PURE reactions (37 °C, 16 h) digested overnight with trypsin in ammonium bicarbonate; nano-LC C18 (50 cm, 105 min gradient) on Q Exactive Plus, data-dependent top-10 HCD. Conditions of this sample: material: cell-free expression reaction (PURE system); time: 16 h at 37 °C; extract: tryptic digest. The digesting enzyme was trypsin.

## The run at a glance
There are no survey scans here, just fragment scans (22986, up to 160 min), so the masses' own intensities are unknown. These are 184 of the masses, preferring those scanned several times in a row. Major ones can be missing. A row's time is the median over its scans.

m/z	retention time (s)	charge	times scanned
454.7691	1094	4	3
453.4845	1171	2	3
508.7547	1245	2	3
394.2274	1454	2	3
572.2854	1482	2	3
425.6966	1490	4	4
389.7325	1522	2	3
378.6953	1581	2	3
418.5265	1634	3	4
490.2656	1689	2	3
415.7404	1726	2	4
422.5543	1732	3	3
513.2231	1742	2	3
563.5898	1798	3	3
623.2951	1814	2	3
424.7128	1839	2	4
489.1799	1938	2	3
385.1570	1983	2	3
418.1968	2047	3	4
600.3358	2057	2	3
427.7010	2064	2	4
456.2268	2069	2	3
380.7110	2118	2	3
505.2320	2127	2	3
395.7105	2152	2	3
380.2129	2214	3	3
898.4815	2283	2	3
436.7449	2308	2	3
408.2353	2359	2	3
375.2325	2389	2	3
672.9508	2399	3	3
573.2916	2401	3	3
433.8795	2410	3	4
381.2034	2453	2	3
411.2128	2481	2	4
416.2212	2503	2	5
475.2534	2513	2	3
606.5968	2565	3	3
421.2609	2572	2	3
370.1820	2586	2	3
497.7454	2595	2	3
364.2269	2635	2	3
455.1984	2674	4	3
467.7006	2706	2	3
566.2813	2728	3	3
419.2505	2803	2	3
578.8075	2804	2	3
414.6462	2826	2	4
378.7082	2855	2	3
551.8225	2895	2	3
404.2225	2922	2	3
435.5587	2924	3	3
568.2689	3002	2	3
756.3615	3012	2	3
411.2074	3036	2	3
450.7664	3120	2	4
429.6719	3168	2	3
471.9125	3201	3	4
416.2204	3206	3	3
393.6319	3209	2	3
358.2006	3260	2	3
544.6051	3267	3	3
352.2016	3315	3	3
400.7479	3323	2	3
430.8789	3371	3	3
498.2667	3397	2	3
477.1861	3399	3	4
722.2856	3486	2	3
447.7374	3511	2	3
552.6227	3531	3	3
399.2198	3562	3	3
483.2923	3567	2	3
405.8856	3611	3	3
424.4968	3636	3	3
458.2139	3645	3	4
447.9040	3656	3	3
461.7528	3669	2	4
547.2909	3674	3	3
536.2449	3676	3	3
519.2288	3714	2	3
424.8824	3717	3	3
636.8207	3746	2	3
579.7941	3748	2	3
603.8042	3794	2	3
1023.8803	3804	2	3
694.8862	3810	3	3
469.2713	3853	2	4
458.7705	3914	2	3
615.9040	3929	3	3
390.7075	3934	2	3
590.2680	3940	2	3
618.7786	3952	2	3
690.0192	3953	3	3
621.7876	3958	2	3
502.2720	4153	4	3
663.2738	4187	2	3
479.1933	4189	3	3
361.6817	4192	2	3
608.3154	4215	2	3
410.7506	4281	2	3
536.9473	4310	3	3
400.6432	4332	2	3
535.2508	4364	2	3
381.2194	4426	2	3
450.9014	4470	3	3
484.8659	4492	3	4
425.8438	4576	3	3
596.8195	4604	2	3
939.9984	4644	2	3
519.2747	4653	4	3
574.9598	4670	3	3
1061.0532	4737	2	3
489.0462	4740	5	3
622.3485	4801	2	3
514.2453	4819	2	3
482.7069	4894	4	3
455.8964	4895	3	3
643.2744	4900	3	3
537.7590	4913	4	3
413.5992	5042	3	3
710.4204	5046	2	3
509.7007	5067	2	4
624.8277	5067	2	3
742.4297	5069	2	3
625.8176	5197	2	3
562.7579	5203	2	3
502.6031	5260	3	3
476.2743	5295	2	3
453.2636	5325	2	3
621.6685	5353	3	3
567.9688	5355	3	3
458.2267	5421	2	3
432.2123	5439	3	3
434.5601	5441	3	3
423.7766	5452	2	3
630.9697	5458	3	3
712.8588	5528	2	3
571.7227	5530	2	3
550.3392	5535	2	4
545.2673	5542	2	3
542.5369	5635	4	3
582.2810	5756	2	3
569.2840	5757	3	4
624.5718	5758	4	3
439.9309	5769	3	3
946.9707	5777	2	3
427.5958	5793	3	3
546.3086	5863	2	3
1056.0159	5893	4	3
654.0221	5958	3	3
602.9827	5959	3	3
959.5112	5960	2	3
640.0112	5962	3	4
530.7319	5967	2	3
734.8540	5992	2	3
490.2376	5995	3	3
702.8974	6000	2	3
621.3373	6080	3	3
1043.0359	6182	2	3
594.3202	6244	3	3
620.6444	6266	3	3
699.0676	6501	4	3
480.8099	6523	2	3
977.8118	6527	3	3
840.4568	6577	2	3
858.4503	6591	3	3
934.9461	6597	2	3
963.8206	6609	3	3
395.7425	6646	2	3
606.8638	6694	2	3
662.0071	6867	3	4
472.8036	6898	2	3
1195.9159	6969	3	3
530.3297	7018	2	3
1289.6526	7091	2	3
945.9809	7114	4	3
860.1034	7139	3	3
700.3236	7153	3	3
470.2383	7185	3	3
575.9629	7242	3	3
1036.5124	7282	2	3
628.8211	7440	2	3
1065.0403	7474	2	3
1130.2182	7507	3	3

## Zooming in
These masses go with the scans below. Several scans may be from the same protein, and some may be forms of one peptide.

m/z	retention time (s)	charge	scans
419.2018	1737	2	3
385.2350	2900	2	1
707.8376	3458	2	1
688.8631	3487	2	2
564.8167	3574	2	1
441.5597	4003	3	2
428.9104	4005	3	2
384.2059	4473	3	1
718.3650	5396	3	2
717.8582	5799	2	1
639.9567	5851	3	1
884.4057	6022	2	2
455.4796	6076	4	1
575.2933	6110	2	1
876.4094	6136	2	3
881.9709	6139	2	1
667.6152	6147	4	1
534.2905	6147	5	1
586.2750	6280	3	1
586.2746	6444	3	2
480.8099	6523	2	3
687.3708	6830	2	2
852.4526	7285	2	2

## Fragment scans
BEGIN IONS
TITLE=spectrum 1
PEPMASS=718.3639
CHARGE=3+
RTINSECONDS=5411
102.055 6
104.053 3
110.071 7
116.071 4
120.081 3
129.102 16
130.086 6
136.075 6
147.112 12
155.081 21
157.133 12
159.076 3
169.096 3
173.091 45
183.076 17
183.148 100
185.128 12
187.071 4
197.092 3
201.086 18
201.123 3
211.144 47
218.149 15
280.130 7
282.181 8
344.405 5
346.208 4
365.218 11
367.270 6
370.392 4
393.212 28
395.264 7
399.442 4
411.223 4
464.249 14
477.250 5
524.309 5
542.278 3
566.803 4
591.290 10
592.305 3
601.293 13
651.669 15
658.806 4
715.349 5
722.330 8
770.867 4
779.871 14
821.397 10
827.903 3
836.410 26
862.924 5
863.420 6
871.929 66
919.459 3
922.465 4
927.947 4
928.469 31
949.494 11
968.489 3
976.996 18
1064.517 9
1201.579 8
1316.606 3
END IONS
Marked peaks: a1 (102.055); immonium M (104.053); immonium H (110.071); y1-H2O (129.102); y1-NH3 (130.086); y1 (147.112); internal LA-CO (157.133); internal AP (169.096); a2 (173.091); b2-H2O (183.076); internal PL-CO (183.148); internal LA (185.128); b2 (201.086); y2-NH3 (201.123); internal PL (211.144); y2 (218.149); b3-H2O (280.130); internal APL (282.181); y3 (346.208); b4-H2O (393.212); internal PLAI (395.264); b4 (411.223); b5-H2O (464.249); y4 (477.250); internal PLAIE (524.309); y5 (591.290); y10 2+ (601.293); y17 3+ (651.669); y11 2+ (658.806); y12 2+ (715.349); y6 (722.330); y13-H2O 2+ (770.867); y13 2+ (779.871); y7 (821.397); y14-NH3 2+ (827.903); y14 2+ (836.410); y15-H2O 2+ (862.924); y15-NH3 2+ (863.420); y15 2+ (871.929); y16-H2O 2+ (919.459); y16 2+ (928.469); y8 (949.494); y17-NH3 2+ (968.489); y17 2+ (976.996); y9 (1064.517); y10 (1201.579); y11 (1316.606)
Assignment: EAPLAIELDHDKVMNMQAK (very high, 99%)
Protein: Large ribosomal subunit protein bL25 (rplY, P68919, Escherichia coli)

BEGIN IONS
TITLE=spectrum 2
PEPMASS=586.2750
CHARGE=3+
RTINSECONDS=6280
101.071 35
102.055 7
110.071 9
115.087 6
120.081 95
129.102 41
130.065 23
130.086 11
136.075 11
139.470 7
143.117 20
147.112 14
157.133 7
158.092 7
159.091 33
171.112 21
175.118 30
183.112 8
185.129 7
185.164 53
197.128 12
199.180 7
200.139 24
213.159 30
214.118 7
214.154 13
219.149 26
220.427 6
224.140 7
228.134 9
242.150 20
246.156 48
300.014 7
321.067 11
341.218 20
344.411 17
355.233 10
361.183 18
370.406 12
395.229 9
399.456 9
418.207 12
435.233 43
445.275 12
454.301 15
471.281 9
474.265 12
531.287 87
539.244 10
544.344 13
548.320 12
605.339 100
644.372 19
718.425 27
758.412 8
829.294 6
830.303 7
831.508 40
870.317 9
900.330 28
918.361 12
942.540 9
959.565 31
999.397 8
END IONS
Marked peaks: immonium F (120.081); y1-NH3 (158.092); y1 (175.118); a2 (219.149); y2 (246.156); y3 (361.183); y4 (474.265); y5 (531.287); y6 (644.372); y7 (758.412); b7 (829.294); b8 (900.330); b9 (999.397)
Assignment: FVESVDVAVNLGIDAR plus an iron(III) ion in place of three protons (+52.911 Da), site not determined (high, 90%)
Protein: Large ribosomal subunit protein uL1 (rplA, P0A7L2, Escherichia coli)

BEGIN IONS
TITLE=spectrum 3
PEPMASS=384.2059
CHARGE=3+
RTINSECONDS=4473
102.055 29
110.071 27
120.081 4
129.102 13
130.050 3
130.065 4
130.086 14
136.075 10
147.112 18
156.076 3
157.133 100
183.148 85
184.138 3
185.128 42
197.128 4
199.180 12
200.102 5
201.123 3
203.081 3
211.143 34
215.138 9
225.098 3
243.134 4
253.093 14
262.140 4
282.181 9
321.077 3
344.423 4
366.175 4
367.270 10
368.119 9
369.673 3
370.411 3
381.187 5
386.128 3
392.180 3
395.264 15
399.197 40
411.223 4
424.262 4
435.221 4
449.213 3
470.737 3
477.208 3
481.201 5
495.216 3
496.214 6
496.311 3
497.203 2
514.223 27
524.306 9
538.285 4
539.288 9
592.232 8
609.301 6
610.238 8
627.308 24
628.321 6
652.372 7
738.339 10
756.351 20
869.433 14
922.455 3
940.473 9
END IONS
Marked peaks: immonium E (102.055); immonium H (110.071); y1-H2O (129.102); y1-NH3 (130.086); y1 (147.112); internal LA-CO (157.133); a2 (183.148); internal LA (185.128); y3 2+ (200.102); b2 (211.143); internal IE-CO (215.138); internal DH-CO (225.098); internal IE (243.134); internal DH (253.093); y2 (262.140); b3 (282.181); internal LDH (366.175); a4 (367.270); internal DHD (368.119); y6-H2O 2+ (369.673); y3-H2O (381.187); b4 (395.264); y3 (399.197); y7 2+ (435.221); y8 2+ (470.737); internal LDHD (481.201); internal ELDH (495.216); y4-H2O (496.214); a5 (496.311); y4-NH3 (497.203); y4 (514.223); b5 (524.306); y5-H2O (609.301); y5 (627.308); y6-H2O (738.339); y6 (756.351); y7 (869.433); y8-H2O (922.455); y8 (940.473)
Assignment: PLAIELDHDK (high, 90%)
Protein: Large ribosomal subunit protein bL25 (rplY, P68919, Escherichia coli)

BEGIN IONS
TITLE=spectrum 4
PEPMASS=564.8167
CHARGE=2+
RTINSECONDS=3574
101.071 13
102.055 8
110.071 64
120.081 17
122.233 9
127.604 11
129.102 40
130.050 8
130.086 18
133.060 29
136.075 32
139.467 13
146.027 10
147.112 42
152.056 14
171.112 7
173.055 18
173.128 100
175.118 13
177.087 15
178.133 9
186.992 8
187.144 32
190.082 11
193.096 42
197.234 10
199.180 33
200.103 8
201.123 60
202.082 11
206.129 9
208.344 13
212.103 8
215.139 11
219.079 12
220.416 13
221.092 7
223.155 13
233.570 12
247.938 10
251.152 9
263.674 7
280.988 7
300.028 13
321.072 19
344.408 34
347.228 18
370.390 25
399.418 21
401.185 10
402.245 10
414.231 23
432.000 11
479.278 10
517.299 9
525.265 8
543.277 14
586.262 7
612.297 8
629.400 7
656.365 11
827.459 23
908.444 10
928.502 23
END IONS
Marked peaks: immonium E (102.055); y1-H2O (129.102); y1-NH3 (130.086); y1 (147.112); a2 (173.128); b2 (201.123); y8 2+ (414.231); y5 (517.299); y8 (827.459); y9 (928.502)
Assignment: TVTPNVAEAVK (moderate, 65%)
Protein: Large ribosomal subunit protein uL1 (rplA, P0A7L2, Escherichia coli), if the peptide is right

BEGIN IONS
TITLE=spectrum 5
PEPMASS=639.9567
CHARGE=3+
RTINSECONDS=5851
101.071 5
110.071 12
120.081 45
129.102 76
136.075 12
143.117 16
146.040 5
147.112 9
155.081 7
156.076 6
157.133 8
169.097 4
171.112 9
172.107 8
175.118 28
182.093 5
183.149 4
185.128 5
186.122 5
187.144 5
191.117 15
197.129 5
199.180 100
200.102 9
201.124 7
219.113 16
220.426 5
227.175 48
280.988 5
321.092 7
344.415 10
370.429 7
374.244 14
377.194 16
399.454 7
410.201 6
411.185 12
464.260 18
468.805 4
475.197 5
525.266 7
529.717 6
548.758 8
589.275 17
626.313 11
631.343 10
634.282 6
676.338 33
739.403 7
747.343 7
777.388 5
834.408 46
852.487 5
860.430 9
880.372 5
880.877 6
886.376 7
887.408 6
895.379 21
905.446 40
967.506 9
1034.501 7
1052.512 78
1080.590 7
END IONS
Marked peaks: immonium F (120.081); b2-NH3 (169.097); y1 (175.118); b2 (186.122); y3 (377.194); y4-NH3 (475.197); b9 2+ (529.717); y5 (589.275); parent-NH3 3+ (634.282); y7 (747.343); y8 (860.430); y16-H2O 2+ (886.376); y16 2+ (895.379)
Assignment: KGEMNFDVVIASPDAMR plus a calcium ion in place of two protons (+37.947 Da), site not determined (low, 40%)
Protein: Large ribosomal subunit protein uL1 (rplA, P0A7L2, Escherichia coli), if the peptide is right

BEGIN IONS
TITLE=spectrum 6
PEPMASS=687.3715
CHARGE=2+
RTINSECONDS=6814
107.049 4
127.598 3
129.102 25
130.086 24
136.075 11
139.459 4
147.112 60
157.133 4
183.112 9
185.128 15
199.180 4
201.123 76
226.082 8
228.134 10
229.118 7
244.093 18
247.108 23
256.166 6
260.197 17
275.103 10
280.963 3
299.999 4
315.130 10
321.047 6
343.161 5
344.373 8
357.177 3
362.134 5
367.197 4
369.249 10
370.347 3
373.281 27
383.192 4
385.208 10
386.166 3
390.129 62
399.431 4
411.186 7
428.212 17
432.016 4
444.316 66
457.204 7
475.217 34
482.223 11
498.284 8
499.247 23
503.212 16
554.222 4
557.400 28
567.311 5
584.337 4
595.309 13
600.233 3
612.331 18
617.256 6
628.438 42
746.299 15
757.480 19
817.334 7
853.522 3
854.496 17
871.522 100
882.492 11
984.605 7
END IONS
Marked peaks: y1-H2O (129.102); y1-NH3 (130.086); immonium Y (136.075); y1 (147.112); internal AI-CO (157.133); internal AI (185.128); internal DI-CO (201.123); internal NE-H2O (226.082); internal IN (228.134); internal DI (229.118); internal NE (244.093); a2 (247.108); internal AIA (256.166); y2 (260.197); b2 (275.103); internal NEA (315.130); internal DIN (343.161); internal INE (357.177); a3 (362.134); internal AIAL (369.249); y3 (373.281); internal EAIA (385.208); b3 (390.129); internal INEA (428.212); y4 (444.316); a4 (475.217); b4 (503.212); y5 (557.400); b5-NH3 (600.233); b5 (617.256); y6 (628.438); b6 (746.299); y7 (757.480); b7 (817.334); y8-NH3 (854.496); y8 (871.522); y9 (984.605)
Assignment: [-17.0265]-QYDINEAIALLK (very high, 99%)
Protein: Large ribosomal subunit protein uL1 (rplA, P0A7L2, Escherichia coli)

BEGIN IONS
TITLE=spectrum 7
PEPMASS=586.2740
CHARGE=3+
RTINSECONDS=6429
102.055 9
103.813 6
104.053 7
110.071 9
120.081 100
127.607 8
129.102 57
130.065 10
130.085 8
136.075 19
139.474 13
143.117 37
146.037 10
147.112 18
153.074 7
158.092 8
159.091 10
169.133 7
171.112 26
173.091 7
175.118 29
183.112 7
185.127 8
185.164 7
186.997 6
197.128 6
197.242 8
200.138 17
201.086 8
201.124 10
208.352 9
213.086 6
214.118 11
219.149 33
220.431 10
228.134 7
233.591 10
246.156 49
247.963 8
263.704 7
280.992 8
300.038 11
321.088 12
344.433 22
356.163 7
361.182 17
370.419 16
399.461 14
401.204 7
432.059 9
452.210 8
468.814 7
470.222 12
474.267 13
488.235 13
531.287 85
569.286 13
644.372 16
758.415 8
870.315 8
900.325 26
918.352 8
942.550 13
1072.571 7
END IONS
Same precursor as scan 2, but 2 min later. Shared peaks include scan 2's b8, y1, y2, y3, y4, y5, y6 and y7.
Marked peaks: immonium F (120.081); y1-NH3 (158.092); y1 (175.118); a2 (219.149); y2 (246.156); y3 (361.182); internal SVDV (401.204); y4 (474.267); y5 (531.287); y6 (644.372); y7 (758.415); b8 (900.325)
Assignment: FVESVDVAVNLGIDAR + an iron(III) ion in place of three protons (+52.911 Da) (site open) (high, 90%)
Protein: Large ribosomal subunit protein uL1 (rplA, P0A7L2, Escherichia coli)

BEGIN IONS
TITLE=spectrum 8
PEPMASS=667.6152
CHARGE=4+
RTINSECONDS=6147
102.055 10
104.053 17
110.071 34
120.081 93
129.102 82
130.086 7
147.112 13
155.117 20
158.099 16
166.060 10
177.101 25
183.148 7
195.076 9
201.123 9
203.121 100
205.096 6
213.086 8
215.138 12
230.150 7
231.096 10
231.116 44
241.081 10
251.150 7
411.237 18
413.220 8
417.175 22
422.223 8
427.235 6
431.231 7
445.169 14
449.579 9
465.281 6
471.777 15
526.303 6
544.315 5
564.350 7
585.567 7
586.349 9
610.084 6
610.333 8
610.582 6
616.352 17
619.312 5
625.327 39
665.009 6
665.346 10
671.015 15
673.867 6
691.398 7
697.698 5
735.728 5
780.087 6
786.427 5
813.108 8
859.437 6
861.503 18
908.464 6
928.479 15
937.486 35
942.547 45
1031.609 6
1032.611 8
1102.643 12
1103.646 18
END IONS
Marked peaks: immonium E (102.055); immonium M (104.053); immonium H (110.071); immonium F (120.081); internal VT (201.123); a2 (203.121); internal TL (215.138); b2 (231.116); internal IH (251.150); y11 3+ (411.237); b4-H2O (413.220); b4 (431.231); y12 3+ (449.579); internal TLIH (465.281); b5-H2O (526.303); b5 (544.315); y22 4+ (610.084); y22 4+ iso1 (610.333); y22 4+ iso2 (610.582); y11 2+ (616.352); y17 3+ (625.327); y18 3+ (671.015); y12 2+ (673.867); y21 3+ (780.087); y22 3+ (813.108); y17-H2O 2+ (928.479); y17 2+ (937.486)
Assignment: MVVTLIHPIAMDDGLRFAIREGGR (high, 90%)
Protein: Elongation factor Tu 1 (tufA, P0CE47, Escherichia coli)

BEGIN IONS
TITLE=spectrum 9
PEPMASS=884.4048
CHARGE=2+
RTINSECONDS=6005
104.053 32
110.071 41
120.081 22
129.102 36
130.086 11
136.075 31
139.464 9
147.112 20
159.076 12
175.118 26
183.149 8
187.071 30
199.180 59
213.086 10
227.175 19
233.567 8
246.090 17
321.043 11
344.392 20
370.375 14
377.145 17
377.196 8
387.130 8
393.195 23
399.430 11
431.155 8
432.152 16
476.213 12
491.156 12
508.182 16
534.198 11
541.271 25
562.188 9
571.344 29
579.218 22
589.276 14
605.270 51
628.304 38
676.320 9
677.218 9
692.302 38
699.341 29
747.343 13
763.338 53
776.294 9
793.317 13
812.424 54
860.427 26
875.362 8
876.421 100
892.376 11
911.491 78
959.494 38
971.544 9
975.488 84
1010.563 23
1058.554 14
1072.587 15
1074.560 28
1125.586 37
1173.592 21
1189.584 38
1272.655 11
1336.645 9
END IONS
Marked peaks: immonium M (104.053); immonium F (120.081); a2 (159.076); y1 (175.118); b2 (187.071); internal PD (213.086); internal MN (246.090); internal NFD (377.145); y3 (393.195); internal PDAM[+15.9949] (431.155); b4 (432.152); internal NFDV (476.213); internal MNFD (508.182); y5-CH4SO (541.271); b5-NH3 (562.188); b5 (579.218); y5 (605.270); y6-CH4SO (628.304); b6-NH3 (677.218); y6 (692.302); y7-CH4SO (699.341); y7 (763.338); b7-NH3 (776.294); b7 (793.317); y8-CH4SO (812.424); b8-NH3 (875.362); y8 (876.421); b8 (892.376); y9-CH4SO (911.491); y9 (975.488); y10-CH4SO (1010.563); y10 (1074.560); y11-CH4SO (1125.586); y11 (1189.584); y12-CH4SO (1272.655); y12 (1336.645)
Assignment: GEMNFDVVIASPDAM[+15.9949]R (very high, 99%)
Protein: Large ribosomal subunit protein uL1 (rplA, P0A7L2, Escherichia coli)

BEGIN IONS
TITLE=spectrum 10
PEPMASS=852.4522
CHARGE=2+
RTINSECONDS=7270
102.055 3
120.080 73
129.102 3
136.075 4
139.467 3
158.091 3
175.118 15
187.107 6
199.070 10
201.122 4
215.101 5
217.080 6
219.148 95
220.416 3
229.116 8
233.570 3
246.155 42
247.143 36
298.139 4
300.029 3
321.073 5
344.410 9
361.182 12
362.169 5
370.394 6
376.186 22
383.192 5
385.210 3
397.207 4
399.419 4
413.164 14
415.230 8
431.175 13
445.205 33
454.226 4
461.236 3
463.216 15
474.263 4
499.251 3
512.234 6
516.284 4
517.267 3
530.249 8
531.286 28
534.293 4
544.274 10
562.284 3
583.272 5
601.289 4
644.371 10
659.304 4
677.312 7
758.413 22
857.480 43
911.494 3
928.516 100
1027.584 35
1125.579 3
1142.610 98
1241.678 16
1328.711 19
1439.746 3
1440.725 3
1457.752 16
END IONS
Relative to scan 7, the neutral mass is about 52.91 Da lighter. Recurring here: that scan's y1, y2, y3, y4, y5, y6 and y7.
Marked peaks: immonium E (102.055); immonium F (120.080); y1-NH3 (158.091); y1 (175.118); internal SV (187.107); internal ES-H2O (199.070); internal VE-CO (201.122); internal VD (215.101); internal ES (217.080); a2 (219.148); internal VE (229.116); y2 (246.155); b2 (247.143); y3 (361.182); b3 (376.186); internal ESVD (431.175); b4-H2O (445.205); b4 (463.216); y4 (474.263); y5 (531.286); a5 (534.293); b5-H2O (544.274); b5 (562.284); y6 (644.371); b6-H2O (659.304); b6 (677.312); y7 (758.413); y8 (857.480); y9-NH3 (911.494); y9 (928.516); y10 (1027.584); y11-NH3 (1125.579); y11 (1142.610); y12 (1241.678); y13 (1328.711); y14-H2O (1439.746); b14-H2O (1440.725); y14 (1457.752)
Assignment: FVESVDVAVNLGIDAR (very high, 99%)
Protein: Large ribosomal subunit protein uL1 (rplA, P0A7L2, Escherichia coli)

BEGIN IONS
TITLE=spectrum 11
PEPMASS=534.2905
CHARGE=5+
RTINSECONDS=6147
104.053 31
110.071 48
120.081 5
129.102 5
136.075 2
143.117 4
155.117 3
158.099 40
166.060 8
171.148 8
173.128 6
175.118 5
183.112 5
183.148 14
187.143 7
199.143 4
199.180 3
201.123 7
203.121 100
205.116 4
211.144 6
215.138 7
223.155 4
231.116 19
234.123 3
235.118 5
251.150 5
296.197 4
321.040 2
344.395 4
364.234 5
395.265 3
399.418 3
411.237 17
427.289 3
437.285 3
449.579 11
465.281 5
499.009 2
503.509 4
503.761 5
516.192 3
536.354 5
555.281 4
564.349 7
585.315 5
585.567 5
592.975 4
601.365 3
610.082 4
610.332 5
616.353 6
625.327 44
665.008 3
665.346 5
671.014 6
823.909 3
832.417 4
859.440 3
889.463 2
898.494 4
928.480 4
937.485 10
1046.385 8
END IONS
The same neutral mass as scan 8, at another charge and at about the same time. Shared peaks include scan 8's b2, y11 2+, y11 3+, y12 3+, y17 2+, y17 3+ and y18 3+.
Marked peaks: immonium M (104.053); immonium H (110.071); immonium F (120.081); internal VV-CO (171.148); internal VT-CO (173.128); y1 (175.118); internal VT-H2O (183.112); internal PI-CO (183.148); internal TL-CO (187.143); internal VV (199.143); internal VT (201.123); a2 (203.121); internal PI (211.144); internal TL (215.138); internal IH-CO (223.155); b2 (231.116); internal HP (235.118); internal IH (251.150); internal LIH (364.234); y11 3+ (411.237); internal VTLI (427.289); y12 3+ (449.579); internal TLIH (465.281); y15 3+ (555.281); y16 3+ (592.975); y11 2+ (616.353); y17 3+ (625.327); y12-NH3 2+ (665.346); y18 3+ (671.014); y15-NH3 2+ (823.909); y15 2+ (832.417); y17-H2O 2+ (928.480); y17 2+ (937.485)
Assignment: MVVTLIHPIAMDDGLRFAIREGGR (high, 90%)
Protein: Elongation factor Tu 1 (tufA, P0CE47, Escherichia coli)

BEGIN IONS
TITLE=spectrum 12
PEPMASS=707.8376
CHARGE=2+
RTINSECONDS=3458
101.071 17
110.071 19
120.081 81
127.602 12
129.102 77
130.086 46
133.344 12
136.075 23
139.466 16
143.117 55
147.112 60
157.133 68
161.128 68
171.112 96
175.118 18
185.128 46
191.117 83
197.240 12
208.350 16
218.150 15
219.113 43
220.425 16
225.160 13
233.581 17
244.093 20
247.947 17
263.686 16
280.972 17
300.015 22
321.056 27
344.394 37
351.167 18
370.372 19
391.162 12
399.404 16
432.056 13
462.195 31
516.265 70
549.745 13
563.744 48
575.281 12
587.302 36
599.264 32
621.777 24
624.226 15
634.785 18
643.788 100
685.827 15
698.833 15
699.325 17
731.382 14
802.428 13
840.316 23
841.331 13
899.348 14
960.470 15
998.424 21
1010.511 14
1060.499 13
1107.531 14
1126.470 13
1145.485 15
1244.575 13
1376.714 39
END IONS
Marked peaks: immonium Q (101.071); immonium F (120.081); y1-H2O (129.102); y1-NH3 (130.086); a2 (143.117); y1 (147.112); b2 (171.112); y2 (218.150); y6-NH3 (624.226); parent-H2O 2+ (698.833); parent-NH3 2+ (699.325); y10 (998.424); b11 (1126.470); y11 (1145.485); y12 (1244.575)
Assignment: VAVFTQGANAEAAK with a calcium ion in place of two protons (+37.947 Da); the site is not settled (low, 40%)
Protein: Large ribosomal subunit protein uL1 (rplA, P0A7L2, Escherichia coli), if the peptide is right

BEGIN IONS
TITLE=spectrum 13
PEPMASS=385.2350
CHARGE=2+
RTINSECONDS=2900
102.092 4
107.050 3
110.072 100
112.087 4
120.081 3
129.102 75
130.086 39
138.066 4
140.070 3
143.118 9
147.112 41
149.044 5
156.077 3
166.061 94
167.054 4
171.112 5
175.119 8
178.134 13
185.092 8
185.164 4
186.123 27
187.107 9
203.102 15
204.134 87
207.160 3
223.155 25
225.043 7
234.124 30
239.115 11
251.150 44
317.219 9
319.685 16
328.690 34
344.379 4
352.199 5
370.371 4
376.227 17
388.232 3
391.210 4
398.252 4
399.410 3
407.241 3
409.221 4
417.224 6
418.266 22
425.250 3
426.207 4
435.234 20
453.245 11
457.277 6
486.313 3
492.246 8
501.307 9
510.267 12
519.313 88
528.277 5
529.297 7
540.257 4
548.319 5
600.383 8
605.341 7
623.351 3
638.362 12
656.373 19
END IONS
Marked peaks: immonium H (110.072); y1-H2O (129.102); y1-NH3 (130.086); internal IG-CO (143.118); y1 (147.112); internal IG (171.112); internal TT-H2O (185.092); y2-H2O (186.123); y2-NH3 (187.107); internal TT (203.102); y2 (204.134); a2 (223.155); internal HT (239.115); b2 (251.150); y3 (317.219); y6-H2O 2+ (319.685); y6 2+ (328.690); b3 (352.199); parent-H2O 2+ (376.227); y4 (418.266); a4 (425.250); b4-H2O (435.234); b4 (453.245); y5-H2O (501.307); y5 (519.313); b5-H2O (548.319); b6-H2O (605.341); b6 (623.351); y6-H2O (638.362); y6 (656.373)
Assignment: IHTTIGK (high, 90%)
Protein: Large ribosomal subunit protein uL1 (rplA, P0A7L2, Escherichia coli)

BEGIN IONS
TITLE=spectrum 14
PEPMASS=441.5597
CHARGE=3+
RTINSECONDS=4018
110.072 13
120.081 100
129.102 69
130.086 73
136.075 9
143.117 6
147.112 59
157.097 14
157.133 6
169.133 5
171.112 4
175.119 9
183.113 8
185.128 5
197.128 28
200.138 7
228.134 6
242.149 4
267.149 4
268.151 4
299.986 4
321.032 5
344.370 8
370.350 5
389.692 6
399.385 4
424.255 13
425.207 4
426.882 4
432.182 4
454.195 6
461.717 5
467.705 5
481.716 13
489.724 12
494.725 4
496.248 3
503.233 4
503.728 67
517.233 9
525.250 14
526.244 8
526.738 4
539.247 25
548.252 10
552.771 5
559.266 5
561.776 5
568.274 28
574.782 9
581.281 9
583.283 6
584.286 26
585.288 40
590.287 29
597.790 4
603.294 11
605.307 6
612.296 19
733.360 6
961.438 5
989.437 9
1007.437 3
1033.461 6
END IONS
Marked peaks: no ion series assigned
Assignment: unidentified

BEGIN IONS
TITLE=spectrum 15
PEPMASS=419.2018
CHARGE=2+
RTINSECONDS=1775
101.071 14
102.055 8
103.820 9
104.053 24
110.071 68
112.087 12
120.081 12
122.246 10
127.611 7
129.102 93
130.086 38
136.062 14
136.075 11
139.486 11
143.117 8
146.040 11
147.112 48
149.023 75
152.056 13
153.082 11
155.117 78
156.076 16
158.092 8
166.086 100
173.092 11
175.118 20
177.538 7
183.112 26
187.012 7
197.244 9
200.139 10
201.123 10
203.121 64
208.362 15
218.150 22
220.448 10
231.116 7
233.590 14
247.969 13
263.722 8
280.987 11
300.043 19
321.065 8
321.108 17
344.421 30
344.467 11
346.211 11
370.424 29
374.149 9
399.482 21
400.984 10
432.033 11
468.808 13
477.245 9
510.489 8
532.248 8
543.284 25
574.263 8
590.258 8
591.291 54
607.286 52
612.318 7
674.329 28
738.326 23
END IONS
Against scan 1, the neutral mass is about 1315.68 Da lighter. Recurring here: that scan's y1, y2 and y3.
Marked peaks: immonium Q (101.071); immonium M (104.053); y1-H2O (129.102); y1-NH3 (130.086); y1 (147.112); y2-H2O (200.139); y2-NH3 (201.123); a2 (203.121); y2 (218.150); b2 (231.116); y3 (346.211); y5-CH4SO (543.284); y5-NH3 (590.258); y5 (607.286); y6-CH4SO (674.329); y6 (738.326)
Assignment: VMNM[+15.9949]QAK (moderate, 75%); else VM[+15.9949]NMQAK (very low, 25%)
These differ only in where the modification sits.
Protein: Large ribosomal subunit protein bL25 (rplY, P68919, Escherichia coli)

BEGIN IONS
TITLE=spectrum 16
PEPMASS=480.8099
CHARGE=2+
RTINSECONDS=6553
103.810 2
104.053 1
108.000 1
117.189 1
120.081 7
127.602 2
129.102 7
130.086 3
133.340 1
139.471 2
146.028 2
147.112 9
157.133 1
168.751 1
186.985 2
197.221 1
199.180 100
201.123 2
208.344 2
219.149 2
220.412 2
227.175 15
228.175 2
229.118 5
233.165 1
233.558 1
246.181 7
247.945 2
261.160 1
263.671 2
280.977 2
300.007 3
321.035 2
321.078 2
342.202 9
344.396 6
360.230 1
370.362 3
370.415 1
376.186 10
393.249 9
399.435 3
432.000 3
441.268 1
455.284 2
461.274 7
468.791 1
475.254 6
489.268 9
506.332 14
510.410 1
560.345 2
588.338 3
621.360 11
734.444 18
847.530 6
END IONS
Marked peaks: immonium F (120.081); y1-H2O (129.102); y1-NH3 (130.086); y1 (147.112); b3 (342.202); a4 (461.274); b4 (489.268); a5 (560.345); b5 (588.338); y7 (847.530)
Assignment: IVEFVLLK (moderate, 70%)
Protein: DNA-binding protein (AU473_08695, A0AAN1AFB2, Escherichia coli), if the peptide is right

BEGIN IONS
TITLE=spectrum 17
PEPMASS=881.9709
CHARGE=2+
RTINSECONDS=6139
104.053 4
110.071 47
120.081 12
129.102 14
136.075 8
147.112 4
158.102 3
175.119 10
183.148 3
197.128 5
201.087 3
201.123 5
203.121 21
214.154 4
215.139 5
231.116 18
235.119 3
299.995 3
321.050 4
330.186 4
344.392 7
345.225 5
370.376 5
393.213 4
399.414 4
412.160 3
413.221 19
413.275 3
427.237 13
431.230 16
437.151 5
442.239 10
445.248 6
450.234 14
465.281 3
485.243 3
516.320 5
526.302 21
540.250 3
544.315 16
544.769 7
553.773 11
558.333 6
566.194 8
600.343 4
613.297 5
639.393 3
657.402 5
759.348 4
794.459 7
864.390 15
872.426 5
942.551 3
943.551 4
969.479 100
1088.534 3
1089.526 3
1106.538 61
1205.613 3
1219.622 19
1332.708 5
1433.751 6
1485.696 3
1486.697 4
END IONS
Relative to scan 11, this peptide measures about 904.49 Da lighter. Shared peaks include scan 11's b2 and y1. Shifted by that mass, divided by the ion's charge: that scan's y17 2+ to 485.243 (y9 2+ here).
Marked peaks: immonium M (104.053); immonium H (110.071); y1 (175.119); internal TL-H2O (197.128); internal VT (201.123); a2 (203.121); internal TL (215.139); b2 (231.116); internal HP (235.119); b3 (330.186); y3 (345.225); b4-H2O (413.221); internal VVTL (413.275); b4 (431.230); y4 (442.239); internal TLIH (465.281); y9 2+ (485.243); a5 (516.320); b5-H2O (526.302); b5 (544.315); y10-H2O 2+ (544.769); y10 2+ (553.773); b6-H2O (639.393); b6 (657.402); y7 (759.348); b7 (794.459); y8 (872.426); y9 (969.479); y10-H2O (1088.534); y10 (1106.538); y11 (1219.622); y12 (1332.708); y13 (1433.751)
Assignment: MVVTLIHPIAMDD[-18.0106]GLR (high, 85%)
Protein: Elongation factor Tu 1 (tufA, P0CE47, Escherichia coli)

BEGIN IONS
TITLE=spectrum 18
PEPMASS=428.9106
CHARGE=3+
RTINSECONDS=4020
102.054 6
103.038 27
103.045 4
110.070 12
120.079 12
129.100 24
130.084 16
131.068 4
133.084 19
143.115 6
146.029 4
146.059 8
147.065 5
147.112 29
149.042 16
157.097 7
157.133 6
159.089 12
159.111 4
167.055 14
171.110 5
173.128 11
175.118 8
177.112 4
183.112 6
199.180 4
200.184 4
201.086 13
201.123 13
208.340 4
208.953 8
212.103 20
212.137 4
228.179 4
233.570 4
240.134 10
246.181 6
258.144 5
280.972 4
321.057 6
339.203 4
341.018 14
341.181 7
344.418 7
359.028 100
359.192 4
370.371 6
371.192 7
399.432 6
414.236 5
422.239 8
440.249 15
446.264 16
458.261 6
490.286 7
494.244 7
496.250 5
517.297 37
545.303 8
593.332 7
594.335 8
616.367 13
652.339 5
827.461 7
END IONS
Marked peaks: immonium E (102.054); a2 (129.100); y1-NH3 (130.084); y1 (147.112); b2 (157.097); y3 2+ (159.111); b3-H2O (240.134); y2 (246.181); b3 (258.144); b4-H2O (339.203); internal GTVT (359.192); internal VAEA (371.192); y8 2+ (414.236); b5-H2O (440.249); y4 (446.264); b5 (458.261); y5 (517.297); y12 2+ (593.332); y6 (616.367); y8 (827.461)
Assignment: VGTVTPNVAEAVK (very high, 99%)
Protein: Large ribosomal subunit protein uL1 (rplA, P0A7L2, Escherichia coli)

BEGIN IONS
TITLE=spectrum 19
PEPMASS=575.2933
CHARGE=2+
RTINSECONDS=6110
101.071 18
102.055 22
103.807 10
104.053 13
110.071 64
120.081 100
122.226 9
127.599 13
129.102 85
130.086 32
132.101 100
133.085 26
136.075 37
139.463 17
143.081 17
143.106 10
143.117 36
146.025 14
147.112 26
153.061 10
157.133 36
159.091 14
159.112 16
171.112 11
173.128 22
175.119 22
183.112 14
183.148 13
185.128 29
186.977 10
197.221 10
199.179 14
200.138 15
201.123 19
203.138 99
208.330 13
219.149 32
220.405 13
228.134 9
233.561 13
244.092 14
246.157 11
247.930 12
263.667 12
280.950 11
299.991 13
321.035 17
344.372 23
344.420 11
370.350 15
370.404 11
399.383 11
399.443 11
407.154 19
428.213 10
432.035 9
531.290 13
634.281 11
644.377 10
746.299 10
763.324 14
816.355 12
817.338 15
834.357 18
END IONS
Marked peaks: a1 (101.071); immonium E (102.055); y1 (132.101); immonium Y (136.075); y2-H2O (185.128); y2 (203.138); b3 (407.154); internal INEA (428.213); b5 (634.281); b6-NH3 (746.299); b6 (763.324); b7-H2O (816.355); b7-NH3 (817.338); b7 (834.357)
Assignment: QYDINEAIAL (very high, 99%)
Protein: Large ribosomal subunit protein uL1 (rplA, P0A7L2, Escherichia coli)

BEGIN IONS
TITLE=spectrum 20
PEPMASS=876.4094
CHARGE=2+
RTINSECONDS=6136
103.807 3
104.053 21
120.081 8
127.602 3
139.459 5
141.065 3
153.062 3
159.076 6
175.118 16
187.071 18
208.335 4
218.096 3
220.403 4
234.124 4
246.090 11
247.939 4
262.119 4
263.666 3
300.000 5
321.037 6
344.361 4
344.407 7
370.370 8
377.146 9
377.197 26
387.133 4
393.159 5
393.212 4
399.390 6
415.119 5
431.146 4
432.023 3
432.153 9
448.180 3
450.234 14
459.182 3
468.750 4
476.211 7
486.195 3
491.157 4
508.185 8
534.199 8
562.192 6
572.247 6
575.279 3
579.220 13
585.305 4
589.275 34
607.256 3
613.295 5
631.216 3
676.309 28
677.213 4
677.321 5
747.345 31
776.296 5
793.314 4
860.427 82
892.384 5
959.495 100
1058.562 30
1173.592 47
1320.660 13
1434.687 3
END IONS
Relative to scan 9, this peptide measures about 15.99 Da lighter. The peaks in common include that scan's b2, b4, b5, b7, b8 and y1. Shifted by that mass: that scan's y3 to 377.197, y5 to 589.275, y6 to 676.309, y7 to 747.345, y8 to 860.427.
Marked peaks: immonium M (104.053); immonium F (120.081); a2 (159.076); y1 (175.118); b2 (187.071); internal MN-CO (218.096); internal NF-CO (234.124); internal MN (246.090); internal NF (262.119); internal NFD (377.146); y3 (377.197); internal MNF (393.159); b4 (432.153); internal NFDV (476.211); internal MNFD (508.185); b5-NH3 (562.192); y5-NH3 (572.247); b5 (579.220); y5 (589.275); y6 (676.309); b6-NH3 (677.213); y7 (747.345); b7-NH3 (776.296); b7 (793.314); y8 (860.427); b8 (892.384); y9 (959.495); y10 (1058.562); y11 (1173.592); y12 (1320.660); y13 (1434.687)
Assignment: GEMNFDVVIASPDAMR (very high, 99%)
Protein: Large ribosomal subunit protein uL1 (rplA, P0A7L2, Escherichia coli)

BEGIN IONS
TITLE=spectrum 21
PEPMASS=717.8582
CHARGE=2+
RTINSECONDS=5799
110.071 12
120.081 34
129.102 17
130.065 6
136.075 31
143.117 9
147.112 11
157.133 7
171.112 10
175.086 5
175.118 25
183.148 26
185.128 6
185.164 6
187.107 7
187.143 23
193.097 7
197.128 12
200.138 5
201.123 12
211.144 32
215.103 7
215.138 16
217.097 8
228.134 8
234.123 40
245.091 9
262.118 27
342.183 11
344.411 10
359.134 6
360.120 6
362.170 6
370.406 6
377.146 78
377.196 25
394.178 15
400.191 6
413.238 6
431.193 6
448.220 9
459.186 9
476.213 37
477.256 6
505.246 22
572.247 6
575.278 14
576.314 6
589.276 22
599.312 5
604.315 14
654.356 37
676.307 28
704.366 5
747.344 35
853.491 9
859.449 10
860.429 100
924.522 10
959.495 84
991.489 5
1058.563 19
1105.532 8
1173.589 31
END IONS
Compared with scan 20, this peptide measures about 317.10 Da lighter. The peaks in common include scan 20's y3, y5, y6, y7, y8, y9, y10 and y11. Moved by the same mass: scan 20's b5 to 262.118 (b2 here), b7 to 476.213 (b4 here), b8 to 575.278 (b5 here).
Marked peaks: immonium F (120.081); internal IA-CO (157.133); y1 (175.118); internal IA (185.128); internal DV-CO (187.107); internal DV (215.103); a2 (234.123); b2-NH3 (245.091); b2 (262.118); b3-H2O (359.134); b3-NH3 (360.120); internal FDV (362.170); b3 (377.146); y3 (377.196); a4 (448.220); b4-NH3 (459.186); b4 (476.213); y5-NH3 (572.247); b5 (575.278); y5 (589.276); y6 (676.307); y7 (747.344); y8 (860.429); y9 (959.495); y10 (1058.563); y11 (1173.589)
Assignment: NFDVVIASPDAMR (very high, 99%)
Protein: Large ribosomal subunit protein uL1 (rplA, P0A7L2, Escherichia coli)

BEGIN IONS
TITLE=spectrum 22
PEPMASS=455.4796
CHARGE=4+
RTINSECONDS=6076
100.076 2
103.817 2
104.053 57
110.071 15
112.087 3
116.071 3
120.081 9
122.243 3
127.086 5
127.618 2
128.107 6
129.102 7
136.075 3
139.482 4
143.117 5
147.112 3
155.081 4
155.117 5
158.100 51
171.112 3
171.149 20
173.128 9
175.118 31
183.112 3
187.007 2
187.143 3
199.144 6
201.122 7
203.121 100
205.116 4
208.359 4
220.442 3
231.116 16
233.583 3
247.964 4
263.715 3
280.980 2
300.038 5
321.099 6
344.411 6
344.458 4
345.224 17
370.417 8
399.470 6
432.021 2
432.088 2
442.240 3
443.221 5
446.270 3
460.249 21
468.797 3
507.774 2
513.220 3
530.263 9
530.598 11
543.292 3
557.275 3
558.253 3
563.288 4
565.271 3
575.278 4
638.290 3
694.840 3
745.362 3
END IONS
Relative to scan 17, this peptide measures about 55.96 Da heavier. The peaks in common include scan 17's b2, y1 and y3. Shifted by that mass, divided by the ion's charge: scan 17's y9 2+ to 513.220.
Marked peaks: immonium M (104.053); immonium H (110.071); immonium R-NH3 (112.087); internal GL-CO (143.117); internal GL (171.112); internal VV-CO (171.149); internal VT-CO (173.128); y1 (175.118); internal VT-H2O (183.112); internal VV (199.144); internal VT (201.122); a2 (203.121); b2 (231.116); y3 (345.224); y4-H2O (442.240); y4-NH3 (443.221); y4 (460.249); y9 2+ (513.220); y14 3+ (530.263); y14 3+ iso1 (530.598); y15 3+ (563.288); y11 2+ (638.290); y12 2+ (694.840); y13 2+ (745.362)
Assignment: MVVTLIHPIAMDDGLR + a calcium ion in place of two protons (+37.947 Da) (site open) (high, 90%)
Protein: Elongation factor Tu 1 (tufA, P0CE47, Escherichia coli)

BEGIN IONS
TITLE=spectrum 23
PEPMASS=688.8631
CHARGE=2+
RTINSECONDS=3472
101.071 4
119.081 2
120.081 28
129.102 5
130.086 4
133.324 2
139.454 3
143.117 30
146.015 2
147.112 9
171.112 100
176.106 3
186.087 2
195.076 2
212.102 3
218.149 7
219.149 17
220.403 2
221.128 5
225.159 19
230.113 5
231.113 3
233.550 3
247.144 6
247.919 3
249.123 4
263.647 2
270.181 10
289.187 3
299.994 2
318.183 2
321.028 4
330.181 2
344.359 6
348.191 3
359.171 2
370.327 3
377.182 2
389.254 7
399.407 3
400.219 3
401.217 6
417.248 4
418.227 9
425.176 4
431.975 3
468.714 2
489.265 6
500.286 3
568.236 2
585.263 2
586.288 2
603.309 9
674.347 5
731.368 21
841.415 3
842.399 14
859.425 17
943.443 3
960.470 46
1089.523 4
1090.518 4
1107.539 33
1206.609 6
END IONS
Marked peaks: immonium Q (101.071); immonium F (120.081); y1-H2O (129.102); y1-NH3 (130.086); a2 (143.117); y1 (147.112); b2 (171.112); internal QG (186.087); internal TQ-H2O (212.102); y2 (218.149); internal VF-CO (219.149); internal FT-CO (221.128); internal TQ (230.113); internal FT-H2O (231.113); internal VF (247.144); internal FT (249.123); b3 (270.181); y3 (289.187); internal VFT-H2O (330.181); internal VFT (348.191); internal FTQ-H2O (359.171); internal FTQ (377.182); a4 (389.254); y4-H2O (400.219); b4 (417.248); y4 (418.227); y5 (489.265); b5-H2O (500.286); y6-NH3 (586.288); y6 (603.309); y7 (674.347); y8 (731.368); y9-H2O (841.415); y9-NH3 (842.399); y9 (859.425); y10-NH3 (943.443); y10 (960.470); y11-H2O (1089.523); y11-NH3 (1090.518); y11 (1107.539); y12 (1206.609)
Assignment: VAVFTQGANAEAAK (very high, 99%)
Protein: Large ribosomal subunit protein uL1 (rplA, P0A7L2, Escherichia coli)

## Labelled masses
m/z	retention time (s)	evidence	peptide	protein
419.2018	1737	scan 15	VMNM[+15.9949]QAK (site uncertain)	rplY
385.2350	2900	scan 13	IHTTIGK	rplA
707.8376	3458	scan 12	VAVFTQGANAEAAK with a calcium ion in place of two protons (+37.947 Da); the site is not settled (only a guess)	rplA, if the peptide is right
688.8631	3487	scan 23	VAVFTQGANAEAAK	rplA
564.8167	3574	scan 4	TVTPNVAEAVK (uncertain)	rplA, if the peptide is right
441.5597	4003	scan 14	unlabelled	-
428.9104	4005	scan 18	VGTVTPNVAEAVK	rplA
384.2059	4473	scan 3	PLAIELDHDK	rplY
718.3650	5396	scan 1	EAPLAIELDHDKVMNMQAK	rplY
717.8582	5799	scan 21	NFDVVIASPDAMR	rplA
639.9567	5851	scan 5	KGEMNFDVVIASPDAMR plus a calcium ion in place of two protons (+37.947 Da), site not determined (only a guess)	rplA, if the peptide is right
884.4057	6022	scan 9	GEMNFDVVIASPDAM[+15.9949]R	rplA
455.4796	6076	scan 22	MVVTLIHPIAMDDGLR with a calcium ion in place of two protons (+37.947 Da) (unlocalised)	tufA
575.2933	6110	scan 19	QYDINEAIAL	rplA
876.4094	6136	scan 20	GEMNFDVVIASPDAMR	rplA
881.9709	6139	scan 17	MVVTLIHPIAMDD[-18.0106]GLR	tufA
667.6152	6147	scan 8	MVVTLIHPIAMDDGLRFAIREGGR	tufA
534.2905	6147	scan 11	MVVTLIHPIAMDDGLRFAIREGGR	tufA
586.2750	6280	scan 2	FVESVDVAVNLGIDAR plus an iron(III) ion in place of three protons (+52.911 Da), site not determined	rplA
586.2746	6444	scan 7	FVESVDVAVNLGIDAR with an iron(III) ion in place of three protons (+52.911 Da); the site is not settled	rplA
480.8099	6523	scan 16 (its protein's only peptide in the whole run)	IVEFVLLK (uncertain)	DNA-binding protein (A0AAN1AFB2), if the peptide is right (rests on one peptide)
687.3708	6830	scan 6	[-17.0265]-QYDINEAIALLK	rplA
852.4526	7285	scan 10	FVESVDVAVNLGIDAR	rplA

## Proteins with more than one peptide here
- Scans 1, 3 and 15: 3 peptides of Large ribosomal subunit protein bL25 (rplY, P68919, Escherichia coli). These scans cover residues 35-53 of its 94 residues.
- Scans 2, 6, 7, 9, 10, 13, 18, 19, 20, 21 and 23: 8 peptides of Large ribosomal subunit protein uL1 (rplA, P0A7L2, Escherichia coli). These scans cover residues 20-31, 38-53, 75-88, 107-122, 142-154 and 171-177 of its 234 residues. Scans 4, 5 and 12 may belong here too.
- Scans 8, 11, 17 and 22: 2 peptides of Elongation factor Tu 1 (tufA, P0CE47, Escherichia coli). These scans cover residues 359-382 of its 394 residues.